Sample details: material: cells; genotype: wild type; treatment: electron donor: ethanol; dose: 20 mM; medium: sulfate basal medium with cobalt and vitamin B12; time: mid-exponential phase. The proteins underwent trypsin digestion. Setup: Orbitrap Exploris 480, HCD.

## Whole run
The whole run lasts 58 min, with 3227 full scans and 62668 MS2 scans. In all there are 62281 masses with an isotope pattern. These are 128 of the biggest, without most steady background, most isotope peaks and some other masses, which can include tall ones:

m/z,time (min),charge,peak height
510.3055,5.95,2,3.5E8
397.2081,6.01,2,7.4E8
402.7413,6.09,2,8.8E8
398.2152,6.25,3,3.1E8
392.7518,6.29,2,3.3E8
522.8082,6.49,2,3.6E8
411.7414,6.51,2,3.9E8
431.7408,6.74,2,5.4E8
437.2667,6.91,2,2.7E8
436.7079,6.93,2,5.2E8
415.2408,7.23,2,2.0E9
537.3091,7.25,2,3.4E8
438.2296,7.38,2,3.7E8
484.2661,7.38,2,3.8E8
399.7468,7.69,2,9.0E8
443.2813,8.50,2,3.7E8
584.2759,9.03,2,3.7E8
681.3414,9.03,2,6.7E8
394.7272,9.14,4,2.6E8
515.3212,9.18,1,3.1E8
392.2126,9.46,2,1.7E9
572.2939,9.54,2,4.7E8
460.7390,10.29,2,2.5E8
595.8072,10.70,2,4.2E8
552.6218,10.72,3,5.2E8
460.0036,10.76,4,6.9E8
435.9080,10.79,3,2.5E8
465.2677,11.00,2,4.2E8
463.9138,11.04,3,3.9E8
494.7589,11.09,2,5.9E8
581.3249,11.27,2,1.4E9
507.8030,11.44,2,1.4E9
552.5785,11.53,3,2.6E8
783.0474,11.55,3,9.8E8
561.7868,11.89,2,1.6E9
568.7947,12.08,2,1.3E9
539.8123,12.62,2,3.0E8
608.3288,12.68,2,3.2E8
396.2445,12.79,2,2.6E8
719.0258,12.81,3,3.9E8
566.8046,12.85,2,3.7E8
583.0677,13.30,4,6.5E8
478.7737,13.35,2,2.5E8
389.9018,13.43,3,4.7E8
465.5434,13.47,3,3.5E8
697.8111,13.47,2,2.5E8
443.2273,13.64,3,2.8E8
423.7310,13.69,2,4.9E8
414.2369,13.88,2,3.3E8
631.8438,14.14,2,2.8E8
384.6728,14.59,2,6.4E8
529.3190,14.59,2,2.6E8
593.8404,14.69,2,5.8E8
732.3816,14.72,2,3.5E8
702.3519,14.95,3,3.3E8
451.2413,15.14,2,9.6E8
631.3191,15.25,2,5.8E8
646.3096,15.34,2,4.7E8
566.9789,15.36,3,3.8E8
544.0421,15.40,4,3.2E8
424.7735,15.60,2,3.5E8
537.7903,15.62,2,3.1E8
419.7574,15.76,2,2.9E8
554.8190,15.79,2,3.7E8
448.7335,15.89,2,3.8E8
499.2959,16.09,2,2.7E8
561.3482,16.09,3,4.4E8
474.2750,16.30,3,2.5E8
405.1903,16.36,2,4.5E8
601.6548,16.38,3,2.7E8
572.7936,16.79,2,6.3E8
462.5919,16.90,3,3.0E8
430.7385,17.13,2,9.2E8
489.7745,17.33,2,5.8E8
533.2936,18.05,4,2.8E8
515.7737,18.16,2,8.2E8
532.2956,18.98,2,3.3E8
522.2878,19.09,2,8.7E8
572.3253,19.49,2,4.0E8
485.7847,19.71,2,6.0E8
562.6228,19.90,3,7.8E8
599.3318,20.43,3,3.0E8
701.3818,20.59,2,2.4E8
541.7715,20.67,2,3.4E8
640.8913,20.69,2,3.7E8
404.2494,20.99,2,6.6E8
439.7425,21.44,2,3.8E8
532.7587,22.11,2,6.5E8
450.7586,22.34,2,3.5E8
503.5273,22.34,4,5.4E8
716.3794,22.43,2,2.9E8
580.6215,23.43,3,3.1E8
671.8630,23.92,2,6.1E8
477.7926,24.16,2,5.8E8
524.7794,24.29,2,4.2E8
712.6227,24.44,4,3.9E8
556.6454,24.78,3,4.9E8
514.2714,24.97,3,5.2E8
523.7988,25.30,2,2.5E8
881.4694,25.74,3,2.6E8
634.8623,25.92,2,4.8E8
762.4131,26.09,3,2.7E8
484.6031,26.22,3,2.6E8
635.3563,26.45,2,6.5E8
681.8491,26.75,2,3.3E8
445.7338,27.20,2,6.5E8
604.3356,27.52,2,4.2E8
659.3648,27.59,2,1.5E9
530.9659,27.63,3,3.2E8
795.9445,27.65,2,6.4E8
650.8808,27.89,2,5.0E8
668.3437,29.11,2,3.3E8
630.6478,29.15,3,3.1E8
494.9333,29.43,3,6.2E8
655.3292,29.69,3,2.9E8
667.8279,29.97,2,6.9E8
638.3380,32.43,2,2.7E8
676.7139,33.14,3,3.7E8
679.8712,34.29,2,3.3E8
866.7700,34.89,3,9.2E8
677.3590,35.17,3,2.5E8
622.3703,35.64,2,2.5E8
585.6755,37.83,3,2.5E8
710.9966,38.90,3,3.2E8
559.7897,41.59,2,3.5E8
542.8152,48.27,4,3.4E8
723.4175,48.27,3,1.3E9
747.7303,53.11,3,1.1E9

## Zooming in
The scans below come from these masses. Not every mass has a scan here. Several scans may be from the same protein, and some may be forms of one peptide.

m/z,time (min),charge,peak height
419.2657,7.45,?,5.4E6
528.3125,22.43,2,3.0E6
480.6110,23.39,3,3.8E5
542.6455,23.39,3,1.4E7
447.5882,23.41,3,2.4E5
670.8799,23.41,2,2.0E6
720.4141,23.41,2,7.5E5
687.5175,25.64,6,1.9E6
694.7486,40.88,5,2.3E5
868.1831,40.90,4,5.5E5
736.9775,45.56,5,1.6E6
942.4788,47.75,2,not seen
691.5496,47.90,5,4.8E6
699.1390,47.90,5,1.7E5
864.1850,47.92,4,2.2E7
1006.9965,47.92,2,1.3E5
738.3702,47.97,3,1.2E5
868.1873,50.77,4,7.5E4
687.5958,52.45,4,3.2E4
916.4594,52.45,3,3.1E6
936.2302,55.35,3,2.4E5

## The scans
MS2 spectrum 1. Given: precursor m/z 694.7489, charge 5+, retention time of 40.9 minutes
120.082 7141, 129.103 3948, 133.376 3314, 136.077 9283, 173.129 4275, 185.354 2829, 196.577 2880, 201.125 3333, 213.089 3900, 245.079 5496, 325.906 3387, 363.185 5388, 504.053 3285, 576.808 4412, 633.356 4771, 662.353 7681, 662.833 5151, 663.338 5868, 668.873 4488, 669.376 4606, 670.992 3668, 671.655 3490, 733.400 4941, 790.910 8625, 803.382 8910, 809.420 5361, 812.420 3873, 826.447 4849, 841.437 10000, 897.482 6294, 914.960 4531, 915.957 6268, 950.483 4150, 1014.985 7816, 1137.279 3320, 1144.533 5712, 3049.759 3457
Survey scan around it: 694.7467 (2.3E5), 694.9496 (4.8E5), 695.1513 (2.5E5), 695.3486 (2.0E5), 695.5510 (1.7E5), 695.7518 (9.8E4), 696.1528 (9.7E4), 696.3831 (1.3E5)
Candidate sequences:
#1 TIVHDLFANTETVEAM[Oxidation]TDEALDALKHGEVQR (prob. 90%)
Source protein: YfdX protein (C3Y92_06060, A0A4P6HNT1, Solidesulfovibrio carbinolicus)
What each peak is: Imm-F = 120.082 | int. TV-CO = 173.129 | int. TV = 201.125 | int. DE = 245.079 | y6++ = 363.185 | y10++ = 576.808 | y11++ = 633.356 | b12-H2O++ = 662.833 | b12-NH3++ = 663.338 | y12++ = 668.873 | y12++ 13C = 669.376 | y13++ = 733.400 | y14++ = 790.910 | b15-H2O++ = 812.420 | b7 = 826.447 | y15++ = 841.437 | b8 = 897.482 | y16++ = 914.960 | y17++ = 950.483 | y18++ = 1014.985

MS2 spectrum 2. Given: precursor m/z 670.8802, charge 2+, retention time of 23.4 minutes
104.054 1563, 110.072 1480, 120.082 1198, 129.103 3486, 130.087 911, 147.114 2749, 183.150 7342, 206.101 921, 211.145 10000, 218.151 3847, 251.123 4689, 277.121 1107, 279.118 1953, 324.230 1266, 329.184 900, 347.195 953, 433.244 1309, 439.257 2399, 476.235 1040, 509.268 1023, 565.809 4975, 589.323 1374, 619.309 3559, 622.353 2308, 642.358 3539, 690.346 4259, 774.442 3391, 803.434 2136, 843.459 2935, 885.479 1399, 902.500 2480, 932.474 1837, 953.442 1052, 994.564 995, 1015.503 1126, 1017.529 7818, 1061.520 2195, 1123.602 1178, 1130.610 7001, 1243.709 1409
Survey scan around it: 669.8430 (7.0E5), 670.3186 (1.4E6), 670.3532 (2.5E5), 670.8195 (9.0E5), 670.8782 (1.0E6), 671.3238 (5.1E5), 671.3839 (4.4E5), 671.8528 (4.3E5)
Candidate sequences:
#1 PLIDQGKIEEAK (prob. 99%)
Source protein: YfdX protein (C3Y92_06060, A0A4P6HNT1, Solidesulfovibrio carbinolicus)
What each peak is: y1-H2O = 129.103 | y1-NH3 = 130.087 | y1 = 147.114 | a2 = 183.150 | b2 = 211.145 | y2 = 218.151 | b3 = 324.230 | y3-H2O = 329.184 | y3 = 347.195 | b4 = 439.257 | y4 = 476.235 | y9++ = 509.268 | y10++ = 565.809 | y5 = 589.323 | y11++ = 622.353 | y7 = 774.442 | y8-NH3 = 885.479 | y8 = 902.500 | b9 = 994.564 | y9 = 1017.529 | b10 = 1123.602 | y10 = 1130.610 | y11 = 1243.709

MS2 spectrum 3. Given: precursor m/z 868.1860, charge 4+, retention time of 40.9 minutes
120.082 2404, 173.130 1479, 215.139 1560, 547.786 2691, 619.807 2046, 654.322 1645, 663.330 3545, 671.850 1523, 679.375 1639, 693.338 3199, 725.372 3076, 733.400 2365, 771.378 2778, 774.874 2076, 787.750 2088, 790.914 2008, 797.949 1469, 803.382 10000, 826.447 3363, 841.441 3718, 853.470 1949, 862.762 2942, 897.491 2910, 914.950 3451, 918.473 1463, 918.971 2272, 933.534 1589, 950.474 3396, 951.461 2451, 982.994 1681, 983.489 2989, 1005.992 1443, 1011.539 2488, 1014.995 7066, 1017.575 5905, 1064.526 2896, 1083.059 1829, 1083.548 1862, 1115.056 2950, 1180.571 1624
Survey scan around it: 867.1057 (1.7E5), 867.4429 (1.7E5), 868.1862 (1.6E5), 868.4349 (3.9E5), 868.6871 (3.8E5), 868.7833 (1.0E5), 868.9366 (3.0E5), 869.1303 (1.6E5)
The same neutral mass as scan 1, at another charge and at about the same time. Shared peaks include scan 1's b7, b8, y13++, y14++, y15++, y16++, y17++ and y18++.
Candidate sequences:
#1 TIVHDLFANTETVEAM[Oxidation]TDEALDALKHGEVQR (prob. 99%)
Source protein: YfdX protein (C3Y92_06060, A0A4P6HNT1, Solidesulfovibrio carbinolicus)
What each peak is: Imm-F = 120.082 | b2 = 215.139 | b10-H2O++ = 547.786 | b12-NH3++ = 663.330 | b12++ = 671.850 | b6 = 679.375 | y6 = 725.372 | y13++ = 733.400 | y14++ = 790.914 | b7 = 826.447 | y15++ = 841.441 | y7 = 853.470 | b8 = 897.491 | y16++ = 914.950 | y17-CH4SO++ = 918.473 | y17-CH4SO++ 13C = 918.971 | y17++ = 950.474 | y18-CH4SO++ = 982.994 | y18-CH4SO++ 13C = 983.489 | y18-H2O++ = 1005.992 | b9 = 1011.539 | y18++ = 1014.995 | y19++ = 1064.526 | y20-CH4SO++ = 1083.059 | y20++ = 1115.056

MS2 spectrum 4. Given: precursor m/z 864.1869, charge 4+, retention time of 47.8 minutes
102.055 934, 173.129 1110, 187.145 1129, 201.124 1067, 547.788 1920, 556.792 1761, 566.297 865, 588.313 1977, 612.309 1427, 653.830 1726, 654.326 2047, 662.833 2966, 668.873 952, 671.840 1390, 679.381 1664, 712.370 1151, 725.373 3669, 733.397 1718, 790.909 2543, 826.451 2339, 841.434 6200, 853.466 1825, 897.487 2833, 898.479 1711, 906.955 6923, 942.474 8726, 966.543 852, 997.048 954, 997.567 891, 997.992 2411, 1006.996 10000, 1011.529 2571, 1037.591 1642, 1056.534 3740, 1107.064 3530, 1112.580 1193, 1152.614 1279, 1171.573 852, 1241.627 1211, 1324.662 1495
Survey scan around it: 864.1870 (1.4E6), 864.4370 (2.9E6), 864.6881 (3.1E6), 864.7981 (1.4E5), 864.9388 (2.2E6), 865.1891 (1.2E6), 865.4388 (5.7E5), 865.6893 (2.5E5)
Compared with scan 1, this peptide measures about 15.99 Da lighter. Recurring here: that scan's b7, b8, y12++, y13++, y14++ and y15++. Moved by the same mass, divided by the ion's charge: that scan's y16++ to 906.955, y17++ to 942.474, y18++ to 1006.996.
Candidate sequences:
#1 TIVHDLFANTETVEAMTDEALDALKHGEVQR (prob. 99%)
Source protein: YfdX protein (C3Y92_06060, A0A4P6HNT1, Solidesulfovibrio carbinolicus)
What each peak is: Imm-E = 102.055 | int. TV-CO = 173.129 | a2 = 187.145 | int. TV = 201.124 | b10-H2O++ = 547.788 | b10++ = 556.792 | b5 = 566.297 | y5 = 588.313 | b11-H2O++ = 612.309 | b12-H2O++ = 662.833 | y12++ = 668.873 | b12++ = 671.840 | b6 = 679.381 | b13-H2O++ = 712.370 | y6 = 725.373 | y13++ = 733.397 | y14++ = 790.909 | b7 = 826.451 | y15++ = 841.434 | y7 = 853.466 | b8 = 897.487 | y16++ = 906.955 | y17++ = 942.474 | y18-H2O++ = 997.992 | y18++ = 1006.996 | b9 = 1011.529 | y9 = 1037.591 | y19++ = 1056.534 | y20++ = 1107.064 | b10 = 1112.580 | y10 = 1152.614 | y21++ = 1171.573 | b11 = 1241.627 | b12-H2O = 1324.662

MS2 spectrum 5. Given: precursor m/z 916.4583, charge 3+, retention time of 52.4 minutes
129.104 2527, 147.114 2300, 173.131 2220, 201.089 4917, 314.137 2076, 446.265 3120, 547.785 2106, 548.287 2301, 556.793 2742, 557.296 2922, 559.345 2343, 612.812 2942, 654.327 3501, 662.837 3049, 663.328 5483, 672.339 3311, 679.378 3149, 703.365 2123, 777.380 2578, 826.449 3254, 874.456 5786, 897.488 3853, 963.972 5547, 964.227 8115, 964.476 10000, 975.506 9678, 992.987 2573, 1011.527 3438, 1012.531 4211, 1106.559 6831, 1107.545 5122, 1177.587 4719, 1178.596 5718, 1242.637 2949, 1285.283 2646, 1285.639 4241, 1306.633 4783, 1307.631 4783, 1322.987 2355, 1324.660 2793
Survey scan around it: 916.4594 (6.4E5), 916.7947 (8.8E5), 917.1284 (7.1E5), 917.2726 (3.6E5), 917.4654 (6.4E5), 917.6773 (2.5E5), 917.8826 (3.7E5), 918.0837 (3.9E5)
Relative to scan 4, the neutral mass is about 706.37 Da lighter. Recurring here: scan 4's b6, b7, b8, b9 and b10++.
Candidate sequences:
#1 TIVHDLFANTETVEAMTDEALDALK (prob. 99%)
Source protein: YfdX protein (C3Y92_06060, A0A4P6HNT1, Solidesulfovibrio carbinolicus)
What each peak is: y1-H2O = 129.104 | y1 = 147.114 | int. EA = 201.089 | y4 = 446.265 | b10-H2O++ = 547.785 | b5-H2O = 548.287 | b10++ = 556.793 | b10++ 13C = 557.296 | y5 = 559.345 | b11-NH3++ = 612.812 | b12-H2O++ = 662.837 | b12-NH3++ = 663.328 | b6 = 679.378 | b14-NH3++ = 777.380 | b7 = 826.449 | y8 = 874.456 | b8 = 897.488 | y9 = 975.506 | b9 = 1011.527 | b9 13C = 1012.531 | y10 = 1106.559 | y11 = 1177.587 | y11 13C = 1178.596 | y12 = 1306.633 | y12 13C = 1307.631 | b12-H2O = 1324.660

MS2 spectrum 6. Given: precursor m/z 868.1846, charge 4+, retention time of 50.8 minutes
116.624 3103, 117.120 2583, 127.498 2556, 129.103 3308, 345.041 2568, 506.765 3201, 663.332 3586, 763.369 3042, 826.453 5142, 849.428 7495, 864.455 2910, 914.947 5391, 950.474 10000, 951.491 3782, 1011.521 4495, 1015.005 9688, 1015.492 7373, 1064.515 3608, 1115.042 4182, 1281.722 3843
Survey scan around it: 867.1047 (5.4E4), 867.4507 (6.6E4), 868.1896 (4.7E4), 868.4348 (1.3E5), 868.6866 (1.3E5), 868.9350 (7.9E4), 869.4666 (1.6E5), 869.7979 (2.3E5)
Same neutral mass as scan 1, at another charge, but 10 min later. The peaks in common include scan 1's b7, y16++, y17++ and y18++.
Candidate sequences:
#1 TIVHDLFANTETVEAM[Oxidation]TDEALDALKHGEVQR (prob. 55%)
Source protein: YfdX protein (C3Y92_06060, A0A4P6HNT1, Solidesulfovibrio carbinolicus), if the peptide is right
What each peak is: b12-NH3++ = 663.332 | b7 = 826.453 | y16++ = 914.947 | y17++ = 950.474 | b9 = 1011.521 | y18++ = 1015.005 | y19++ = 1064.515 | y20++ = 1115.042

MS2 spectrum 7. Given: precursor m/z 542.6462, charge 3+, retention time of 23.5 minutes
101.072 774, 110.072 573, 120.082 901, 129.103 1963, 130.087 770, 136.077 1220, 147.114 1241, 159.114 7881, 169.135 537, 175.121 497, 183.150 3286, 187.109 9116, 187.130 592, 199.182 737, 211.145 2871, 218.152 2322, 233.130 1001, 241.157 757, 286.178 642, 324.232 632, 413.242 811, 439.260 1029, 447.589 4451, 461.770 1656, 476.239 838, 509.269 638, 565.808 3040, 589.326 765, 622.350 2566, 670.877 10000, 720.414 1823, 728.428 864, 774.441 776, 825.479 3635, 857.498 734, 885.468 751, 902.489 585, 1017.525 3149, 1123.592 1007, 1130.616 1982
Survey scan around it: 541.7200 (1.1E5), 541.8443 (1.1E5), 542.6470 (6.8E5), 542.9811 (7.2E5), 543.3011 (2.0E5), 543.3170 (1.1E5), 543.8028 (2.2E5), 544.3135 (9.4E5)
Relative to scan 2, this peptide measures about 285.17 Da heavier. The two peak together, so the shorter may have broken off the longer in the ion source. Shared peaks include scan 2's y5, y7, y8, y9, y9++, y10, y10++ and y11++.
Candidate sequences:
#1 SVVPLIDQGKIEEAK (prob. 99%)
Source protein: YfdX protein (C3Y92_06060, A0A4P6HNT1, Solidesulfovibrio carbinolicus)
What each peak is: Imm-Q = 101.072 | y1-H2O = 129.103 | y1-NH3 = 130.087 | y1 = 147.114 | a2 = 159.114 | int. PL-CO = 183.150 | b2 = 187.109 | int. PL = 211.145 | y2 = 218.152 | b3 = 286.178 | int. PLI = 324.232 | int. PLID = 439.260 | y12+++ = 447.589 | y4 = 476.239 | y9++ = 509.269 | y10++ = 565.808 | y5 = 589.326 | y11++ = 622.350 | y12++ = 670.877 | y13++ = 720.414 | y7 = 774.441 | y8-NH3 = 885.468 | y8 = 902.489 | y9 = 1017.525 | y10 = 1130.616

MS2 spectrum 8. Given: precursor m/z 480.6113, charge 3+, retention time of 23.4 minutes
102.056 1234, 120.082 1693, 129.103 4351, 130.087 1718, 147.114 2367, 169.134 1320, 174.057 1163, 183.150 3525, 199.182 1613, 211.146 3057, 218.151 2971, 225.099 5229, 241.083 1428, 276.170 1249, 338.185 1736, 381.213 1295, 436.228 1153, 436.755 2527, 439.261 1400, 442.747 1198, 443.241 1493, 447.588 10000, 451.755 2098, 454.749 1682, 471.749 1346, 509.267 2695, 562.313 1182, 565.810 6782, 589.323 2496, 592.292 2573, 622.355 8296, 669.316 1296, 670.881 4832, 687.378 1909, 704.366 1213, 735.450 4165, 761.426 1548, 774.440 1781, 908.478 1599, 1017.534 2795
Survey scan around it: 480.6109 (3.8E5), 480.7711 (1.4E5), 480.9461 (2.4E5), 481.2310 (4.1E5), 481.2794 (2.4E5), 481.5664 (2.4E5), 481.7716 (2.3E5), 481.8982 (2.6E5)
Against scan 2, the neutral mass is about 99.07 Da heavier. The two peak together, so the shorter may have broken off the longer in the ion source. Recurring here: scan 2's y1, y2, y5, y7, y9, y9++, y10++ and y11++.
Candidate sequences:
#1 VPLIDQGKIEEAK (prob. 99%)
Source protein: YfdX protein (C3Y92_06060, A0A4P6HNT1, Solidesulfovibrio carbinolicus)
What each peak is: Imm-E = 102.056 | y1-H2O = 129.103 | y1-NH3 = 130.087 | y1 = 147.114 | a2 = 169.134 | int. PL-CO = 183.150 | int. PL = 211.146 | y2 = 218.151 | int. PLID = 439.261 | y8-H2O++ = 442.747 | y8-NH3++ = 443.241 | y12+++ = 447.588 | y8++ = 451.755 | y9++ = 509.267 | y10++ = 565.810 | y5 = 589.323 | y11++ = 622.355 | y12++ = 670.881 | y7 = 774.440 | y9 = 1017.534

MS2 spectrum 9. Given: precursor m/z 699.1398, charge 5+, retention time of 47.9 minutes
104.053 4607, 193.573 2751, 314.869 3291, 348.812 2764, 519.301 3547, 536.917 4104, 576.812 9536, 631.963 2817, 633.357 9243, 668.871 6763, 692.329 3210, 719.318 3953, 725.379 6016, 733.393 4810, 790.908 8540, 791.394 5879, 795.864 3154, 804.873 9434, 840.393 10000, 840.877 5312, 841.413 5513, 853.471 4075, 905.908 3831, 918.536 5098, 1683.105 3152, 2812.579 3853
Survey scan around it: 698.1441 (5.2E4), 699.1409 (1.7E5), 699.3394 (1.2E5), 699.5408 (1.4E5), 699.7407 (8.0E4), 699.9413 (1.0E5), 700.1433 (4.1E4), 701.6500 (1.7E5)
Candidate sequences:
#1 TIVHDLFANTETVEAMTDEALDALKHGEVQR and a calcium ion in place of two protons (+37.947 Da), position not fixed by the fragments (prob. 40%)
Source protein: YfdX protein (C3Y92_06060, A0A4P6HNT1, Solidesulfovibrio carbinolicus), if the peptide is right
What each peak is: Imm-M = 104.053 | y9++ = 519.301 | y10++ = 576.812 | y11++ = 633.357 | y12++ = 668.871 | y6 = 725.379 | y13++ = 733.393 | y14++ = 790.908 | b14-H2O++ = 795.864 | b14++ = 804.873 | b15++ = 840.393 | y7 = 853.471 | b16++ = 905.908

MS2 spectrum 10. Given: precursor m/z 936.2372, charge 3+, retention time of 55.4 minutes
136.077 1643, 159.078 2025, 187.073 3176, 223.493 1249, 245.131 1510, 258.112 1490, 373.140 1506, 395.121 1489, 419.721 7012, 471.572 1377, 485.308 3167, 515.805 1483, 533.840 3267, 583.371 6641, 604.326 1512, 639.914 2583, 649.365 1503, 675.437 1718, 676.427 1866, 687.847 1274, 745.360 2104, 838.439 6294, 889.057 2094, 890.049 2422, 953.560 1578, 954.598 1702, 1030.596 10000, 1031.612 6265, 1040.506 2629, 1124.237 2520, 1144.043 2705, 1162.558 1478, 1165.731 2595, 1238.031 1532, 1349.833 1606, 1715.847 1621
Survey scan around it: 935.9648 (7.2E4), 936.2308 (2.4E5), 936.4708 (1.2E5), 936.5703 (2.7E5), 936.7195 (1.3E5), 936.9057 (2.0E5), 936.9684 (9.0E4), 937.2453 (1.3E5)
Candidate sequences:
#1 RVLALLASEIVIAVTNIPLATYPAAVK (prob. 90%)
Source protein: YfdX protein (C3Y92_06060, A0A4P6HNT1, Solidesulfovibrio carbinolicus)
What each peak is: Imm-Y = 136.077 | y5 = 485.308 | y10++ = 515.805 | b10++ = 533.840 | b11++ = 583.371 | b12++ = 639.914 | b13++ = 675.437 | b17++ = 889.057 | b9 = 953.560 | y10 = 1030.596 | b11 = 1165.731 | b13 = 1349.833

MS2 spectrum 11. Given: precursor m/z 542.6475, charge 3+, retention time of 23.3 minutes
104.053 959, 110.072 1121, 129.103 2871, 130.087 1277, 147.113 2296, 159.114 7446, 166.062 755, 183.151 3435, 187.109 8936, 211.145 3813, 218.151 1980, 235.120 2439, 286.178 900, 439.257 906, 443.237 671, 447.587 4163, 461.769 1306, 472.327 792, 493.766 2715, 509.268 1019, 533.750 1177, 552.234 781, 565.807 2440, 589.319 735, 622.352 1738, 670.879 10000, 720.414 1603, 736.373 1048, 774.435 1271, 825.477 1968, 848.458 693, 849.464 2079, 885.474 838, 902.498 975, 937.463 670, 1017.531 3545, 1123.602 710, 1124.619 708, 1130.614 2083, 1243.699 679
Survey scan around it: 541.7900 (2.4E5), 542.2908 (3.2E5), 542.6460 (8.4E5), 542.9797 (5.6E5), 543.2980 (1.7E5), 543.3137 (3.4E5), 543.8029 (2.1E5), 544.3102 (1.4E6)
The same precursor as scan 7 and at about the same time. Recurring here: that scan's y9, y9++, y10, y10++, y11++, y12++, y12+++ and y13++.
Candidate sequences:
#1 SVVPLIDQGKIEEAK (prob. 99%)
Source protein: YfdX protein (C3Y92_06060, A0A4P6HNT1, Solidesulfovibrio carbinolicus)
What each peak is: y1-H2O = 129.103 | y1-NH3 = 130.087 | y1 = 147.113 | a2 = 159.114 | int. PL-CO = 183.151 | b2 = 187.109 | int. PL = 211.145 | y2 = 218.151 | b3 = 286.178 | int. PLID = 439.257 | y8-NH3++ = 443.237 | y12+++ = 447.587 | y9++ = 509.268 | y10++ = 565.807 | y5 = 589.319 | y11++ = 622.352 | y12++ = 670.879 | y13++ = 720.414 | y7 = 774.435 | y8-NH3 = 885.474 | y8 = 902.498 | y9 = 1017.531 | y10 = 1130.614 | y11 = 1243.699

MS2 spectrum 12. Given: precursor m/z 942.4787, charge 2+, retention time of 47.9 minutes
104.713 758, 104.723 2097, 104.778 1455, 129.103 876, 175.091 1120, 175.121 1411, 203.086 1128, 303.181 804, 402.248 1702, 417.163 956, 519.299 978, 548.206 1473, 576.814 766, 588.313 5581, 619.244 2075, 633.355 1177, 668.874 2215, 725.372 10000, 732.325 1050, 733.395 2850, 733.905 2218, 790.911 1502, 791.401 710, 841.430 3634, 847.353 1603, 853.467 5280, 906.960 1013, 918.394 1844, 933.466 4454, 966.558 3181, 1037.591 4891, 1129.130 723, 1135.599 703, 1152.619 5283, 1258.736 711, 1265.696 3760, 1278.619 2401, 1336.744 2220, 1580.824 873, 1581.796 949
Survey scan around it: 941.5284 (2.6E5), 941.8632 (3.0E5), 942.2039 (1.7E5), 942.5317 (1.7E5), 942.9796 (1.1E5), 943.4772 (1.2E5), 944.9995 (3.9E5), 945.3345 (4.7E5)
Compared with scan 4, the neutral mass is about 1569.78 Da lighter. Shared peaks include that scan's y7, y9, y10, y12++, y13++, y14++, y15++ and y16++.
Candidate sequences:
#1 AMTDEALDALKHGEVQR (prob. 99%)
Source protein: YfdX protein (C3Y92_06060, A0A4P6HNT1, Solidesulfovibrio carbinolicus)
What each peak is: a2 = 175.091 | y1 = 175.121 | b2 = 203.086 | y2 = 303.181 | y3 = 402.248 | int. TDEA = 417.163 | y9++ = 519.299 | b5 = 548.206 | y10++ = 576.814 | y5 = 588.313 | b6 = 619.244 | y11++ = 633.355 | y12++ = 668.874 | y6 = 725.372 | b7 = 732.325 | y13++ = 733.395 | y14++ = 790.911 | y15++ = 841.430 | b8 = 847.353 | y7 = 853.467 | y16++ = 906.960 | b9 = 918.394 | parent-H2O++ = 933.466 | y8 = 966.558 | y9 = 1037.591 | y10-NH3 = 1135.599 | y10 = 1152.619 | y11 = 1265.696 | b12-H2O = 1278.619 | y12 = 1336.744 | y14 = 1580.824

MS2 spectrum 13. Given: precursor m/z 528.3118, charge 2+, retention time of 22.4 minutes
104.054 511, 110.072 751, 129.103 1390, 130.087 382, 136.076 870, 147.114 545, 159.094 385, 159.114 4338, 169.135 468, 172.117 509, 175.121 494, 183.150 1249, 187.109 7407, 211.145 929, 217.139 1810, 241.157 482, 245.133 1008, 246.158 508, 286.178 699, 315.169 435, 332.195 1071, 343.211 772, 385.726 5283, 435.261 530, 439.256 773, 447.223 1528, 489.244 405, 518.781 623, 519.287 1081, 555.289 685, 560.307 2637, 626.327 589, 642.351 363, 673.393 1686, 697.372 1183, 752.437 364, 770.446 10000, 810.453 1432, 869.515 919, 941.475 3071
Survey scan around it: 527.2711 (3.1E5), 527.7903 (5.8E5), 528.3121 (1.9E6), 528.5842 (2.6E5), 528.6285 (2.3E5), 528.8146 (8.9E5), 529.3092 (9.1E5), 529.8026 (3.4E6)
Relative to scan 7, the neutral mass is about 570.31 Da lighter. Recurring here: that scan's b2, b3 and y1. Shifted by that mass, divided by the ion's charge: scan 7's y9 to 447.223 (y4 here), y10 to 560.307 (y5 here), y12++ to 385.726 (y7++ here), y13++ to 435.261 (y8++ here).
Candidate sequences:
#1 SVVPLIDQGK (prob. 99%)
Source protein: YfdX protein (C3Y92_06060, A0A4P6HNT1, Solidesulfovibrio carbinolicus)
What each peak is: y1-H2O = 129.103 | y1-NH3 = 130.087 | y1 = 147.114 | a2 = 159.114 | int. PL-CO = 183.150 | b2 = 187.109 | int. PL = 211.145 | b3 = 286.178 | y3-NH3 = 315.169 | y3 = 332.195 | y7++ = 385.726 | y8++ = 435.261 | int. PLID = 439.256 | y4 = 447.223 | y5 = 560.307 | y6 = 673.393 | y7-H2O = 752.437 | y7 = 770.446 | y8 = 869.515
Another precursor seems to contribute: MILAAPDARP [z=2] - b2 = 245.133 | y3 = 343.211 | y5 = 555.289 | y6 = 626.327 | y7 = 697.372 | y8 = 810.453

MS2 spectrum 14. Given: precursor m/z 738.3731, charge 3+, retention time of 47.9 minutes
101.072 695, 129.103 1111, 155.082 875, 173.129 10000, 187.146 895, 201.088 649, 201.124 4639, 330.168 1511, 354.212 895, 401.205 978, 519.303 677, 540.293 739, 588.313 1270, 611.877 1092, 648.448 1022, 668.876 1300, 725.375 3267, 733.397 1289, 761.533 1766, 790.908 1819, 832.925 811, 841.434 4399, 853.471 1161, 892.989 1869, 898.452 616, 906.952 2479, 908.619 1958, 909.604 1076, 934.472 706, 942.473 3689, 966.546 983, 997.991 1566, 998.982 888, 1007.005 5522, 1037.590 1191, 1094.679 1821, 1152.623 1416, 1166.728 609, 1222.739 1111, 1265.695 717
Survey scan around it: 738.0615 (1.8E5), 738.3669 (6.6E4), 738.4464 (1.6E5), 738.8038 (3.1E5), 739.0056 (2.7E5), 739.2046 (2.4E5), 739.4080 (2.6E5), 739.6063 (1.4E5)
Compared with scan 12, this peptide measures about 329.15 Da heavier. Shared peaks include that scan's y9++, y10, y11, y12++, y13++, y14++, y15++ and y16++.
Candidate sequences:
#1 TVEAMTDEALDALKHGEVQR (prob. 99%)
Source protein: YfdX protein (C3Y92_06060, A0A4P6HNT1, Solidesulfovibrio carbinolicus)
What each peak is: Imm-Q = 101.072 | a2 = 173.129 | int. EA = 201.088 | b2 = 201.124 | b3 = 330.168 | b4 = 401.205 | y9++ = 519.303 | y5 = 588.313 | y12++ = 668.876 | y6 = 725.375 | y13++ = 733.397 | y14++ = 790.908 | y15-NH3++ = 832.925 | y15++ = 841.434 | y7 = 853.471 | y16-NH3++ = 898.452 | y16++ = 906.952 | y17++ = 942.473 | y8 = 966.546 | y18-H2O++ = 997.991 | y18++ = 1007.005 | y9 = 1037.590 | y10 = 1152.623 | y11 = 1265.695

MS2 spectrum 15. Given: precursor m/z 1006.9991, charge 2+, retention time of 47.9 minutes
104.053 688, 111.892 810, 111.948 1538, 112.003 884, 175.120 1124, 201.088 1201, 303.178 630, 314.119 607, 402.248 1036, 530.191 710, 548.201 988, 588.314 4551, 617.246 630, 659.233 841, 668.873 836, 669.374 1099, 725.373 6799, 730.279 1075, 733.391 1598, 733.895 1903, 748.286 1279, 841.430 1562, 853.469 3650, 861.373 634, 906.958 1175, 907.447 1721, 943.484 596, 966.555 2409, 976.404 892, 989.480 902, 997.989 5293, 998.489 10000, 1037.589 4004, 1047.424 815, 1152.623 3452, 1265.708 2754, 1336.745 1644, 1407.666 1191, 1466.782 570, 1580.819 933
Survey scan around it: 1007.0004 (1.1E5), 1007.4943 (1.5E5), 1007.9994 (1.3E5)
Against scan 12, the neutral mass is about 129.04 Da heavier. The peaks in common include that scan's y10, y11, y12, y12++, y13++, y14, y15++ and y16++. Shifted by that mass: scan 12's b6 to 748.286 (b7 here), b7 to 861.373 (b8 here), b8 to 976.404 (b9 here), b9 to 1047.424 (b10 here).
Candidate sequences:
#1 EAMTDEALDALKHGEVQR (prob. 99%)
Source protein: YfdX protein (C3Y92_06060, A0A4P6HNT1, Solidesulfovibrio carbinolicus)
What each peak is: Imm-M = 104.053 | y1 = 175.120 | b2 = 201.088 | y2 = 303.178 | b3-H2O = 314.119 | y3 = 402.248 | b5-H2O = 530.191 | b5 = 548.201 | y5 = 588.314 | b6-H2O = 659.233 | y12++ = 668.873 | y12++ 13C = 669.374 | y6 = 725.373 | b7-H2O = 730.279 | y13++ = 733.391 | y13++ 13C = 733.895 | b7 = 748.286 | y15++ = 841.430 | y7 = 853.469 | b8 = 861.373 | y16++ = 906.958 | y8 = 966.555 | b9 = 976.404 | parent-H2O++ = 997.989 | parent-NH3++ = 998.489 | y9 = 1037.589 | b10 = 1047.424 | y10 = 1152.623 | y11 = 1265.708 | y12 = 1336.745 | b13-H2O = 1407.666 | y14 = 1580.819

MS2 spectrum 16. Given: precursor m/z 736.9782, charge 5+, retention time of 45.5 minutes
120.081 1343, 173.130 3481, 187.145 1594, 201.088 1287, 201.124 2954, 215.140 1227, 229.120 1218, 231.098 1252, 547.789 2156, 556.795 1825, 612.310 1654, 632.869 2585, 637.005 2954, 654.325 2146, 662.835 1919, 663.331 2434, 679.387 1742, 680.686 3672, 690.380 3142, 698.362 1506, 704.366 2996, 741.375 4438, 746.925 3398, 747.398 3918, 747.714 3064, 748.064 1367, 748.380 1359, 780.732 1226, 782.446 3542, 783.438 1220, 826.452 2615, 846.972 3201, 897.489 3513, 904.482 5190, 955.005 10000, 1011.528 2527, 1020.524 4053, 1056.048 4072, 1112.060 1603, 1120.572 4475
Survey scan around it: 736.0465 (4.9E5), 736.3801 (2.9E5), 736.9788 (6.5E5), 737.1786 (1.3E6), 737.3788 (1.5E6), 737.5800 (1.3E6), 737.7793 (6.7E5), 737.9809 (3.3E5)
Compared with scan 4, the neutral mass is about 227.14 Da heavier. The peaks in common include that scan's b6, b7, b8, b9 and b10++. Shifted by that mass, divided by the ion's charge: scan 4's y12++ to 782.446 (y14++ here), y13++ to 846.972 (y15++ here), y14++ to 904.482 (y16++ here), y15++ to 955.005 (y17++ here), y16++ to 1020.524 (y18++ here).
Candidate sequences:
#1 TIVHDLFANTETVEAMTDEALDALKHGEVQRAR (prob. 99%)
Source protein: YfdX protein (C3Y92_06060, A0A4P6HNT1, Solidesulfovibrio carbinolicus)
What each peak is: Imm-F = 120.081 | int. TV-CO = 173.130 | a2 = 187.145 | int. EA = 201.088 | int. TV = 201.124 | b2 = 215.140 | int. DL = 229.120 | int. TE = 231.098 | b10-H2O++ = 547.789 | b10++ = 556.795 | b11-H2O++ = 612.310 | y11++ = 632.869 | y17+++ = 637.005 | b12-H2O++ = 662.835 | b12-NH3++ = 663.331 | b6 = 679.387 | y18+++ = 680.686 | y12++ = 690.380 | y19+++ = 704.366 | y13++ = 746.925 | y14++ = 782.446 | b7 = 826.452 | y15++ = 846.972 | b8 = 897.489 | y16++ = 904.482 | y17++ = 955.005 | b9 = 1011.528 | y18++ = 1020.524 | y19++ = 1056.048 | y20-NH3++ = 1112.060 | y20++ = 1120.572

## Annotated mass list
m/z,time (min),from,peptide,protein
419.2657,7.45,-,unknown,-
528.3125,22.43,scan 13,SVVPLIDQGK,YfdX protein (A0A4P6HNT1)
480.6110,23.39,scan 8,VPLIDQGKIEEAK,YfdX protein (A0A4P6HNT1)
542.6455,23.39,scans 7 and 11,SVVPLIDQGKIEEAK,YfdX protein (A0A4P6HNT1)
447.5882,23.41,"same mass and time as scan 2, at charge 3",PLIDQGKIEEAK,YfdX protein (A0A4P6HNT1)
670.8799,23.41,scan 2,PLIDQGKIEEAK,YfdX protein (A0A4P6HNT1)
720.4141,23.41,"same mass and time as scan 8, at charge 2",VPLIDQGKIEEAK,YfdX protein (A0A4P6HNT1)
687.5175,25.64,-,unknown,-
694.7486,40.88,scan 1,TIVHDLFANTETVEAM[Oxidation]TDEALDALKHGEVQR,YfdX protein (A0A4P6HNT1)
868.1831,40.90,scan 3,TIVHDLFANTETVEAM[Oxidation]TDEALDALKHGEVQR,YfdX protein (A0A4P6HNT1)
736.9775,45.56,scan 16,TIVHDLFANTETVEAMTDEALDALKHGEVQRAR,YfdX protein (A0A4P6HNT1)
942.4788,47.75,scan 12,AMTDEALDALKHGEVQR,YfdX protein (A0A4P6HNT1)
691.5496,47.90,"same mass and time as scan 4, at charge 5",TIVHDLFANTETVEAMTDEALDALKHGEVQR,YfdX protein (A0A4P6HNT1)
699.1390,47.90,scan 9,TIVHDLFANTETVEAMTDEALDALKHGEVQR + a calcium ion in place of two protons (+37.947 Da) (site open) (only a guess),"YfdX protein (A0A4P6HNT1), if the peptide is right"
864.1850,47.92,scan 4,TIVHDLFANTETVEAMTDEALDALKHGEVQR,YfdX protein (A0A4P6HNT1)
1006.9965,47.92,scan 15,EAMTDEALDALKHGEVQR,YfdX protein (A0A4P6HNT1)
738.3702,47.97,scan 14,TVEAMTDEALDALKHGEVQR,YfdX protein (A0A4P6HNT1)
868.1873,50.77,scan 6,TIVHDLFANTETVEAM[Oxidation]TDEALDALKHGEVQR (uncertain),"YfdX protein (A0A4P6HNT1), if the peptide is right"
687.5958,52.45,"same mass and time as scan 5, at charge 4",TIVHDLFANTETVEAMTDEALDALK,YfdX protein (A0A4P6HNT1)
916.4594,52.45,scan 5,TIVHDLFANTETVEAMTDEALDALK,YfdX protein (A0A4P6HNT1)
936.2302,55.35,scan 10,RVLALLASEIVIAVTNIPLATYPAAVK,YfdX protein (A0A4P6HNT1)

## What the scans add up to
- Scans 1, 2, 3, 4, 5, 7, 8, 10, 11, 12, 13, 14, 15 and 16: 11 peptides of YfdX protein (C3Y92_06060, A0A4P6HNT1, Solidesulfovibrio carbinolicus). These scans cover residues 113-187 of its 295 residues. Scans 6 and 9 may belong here too.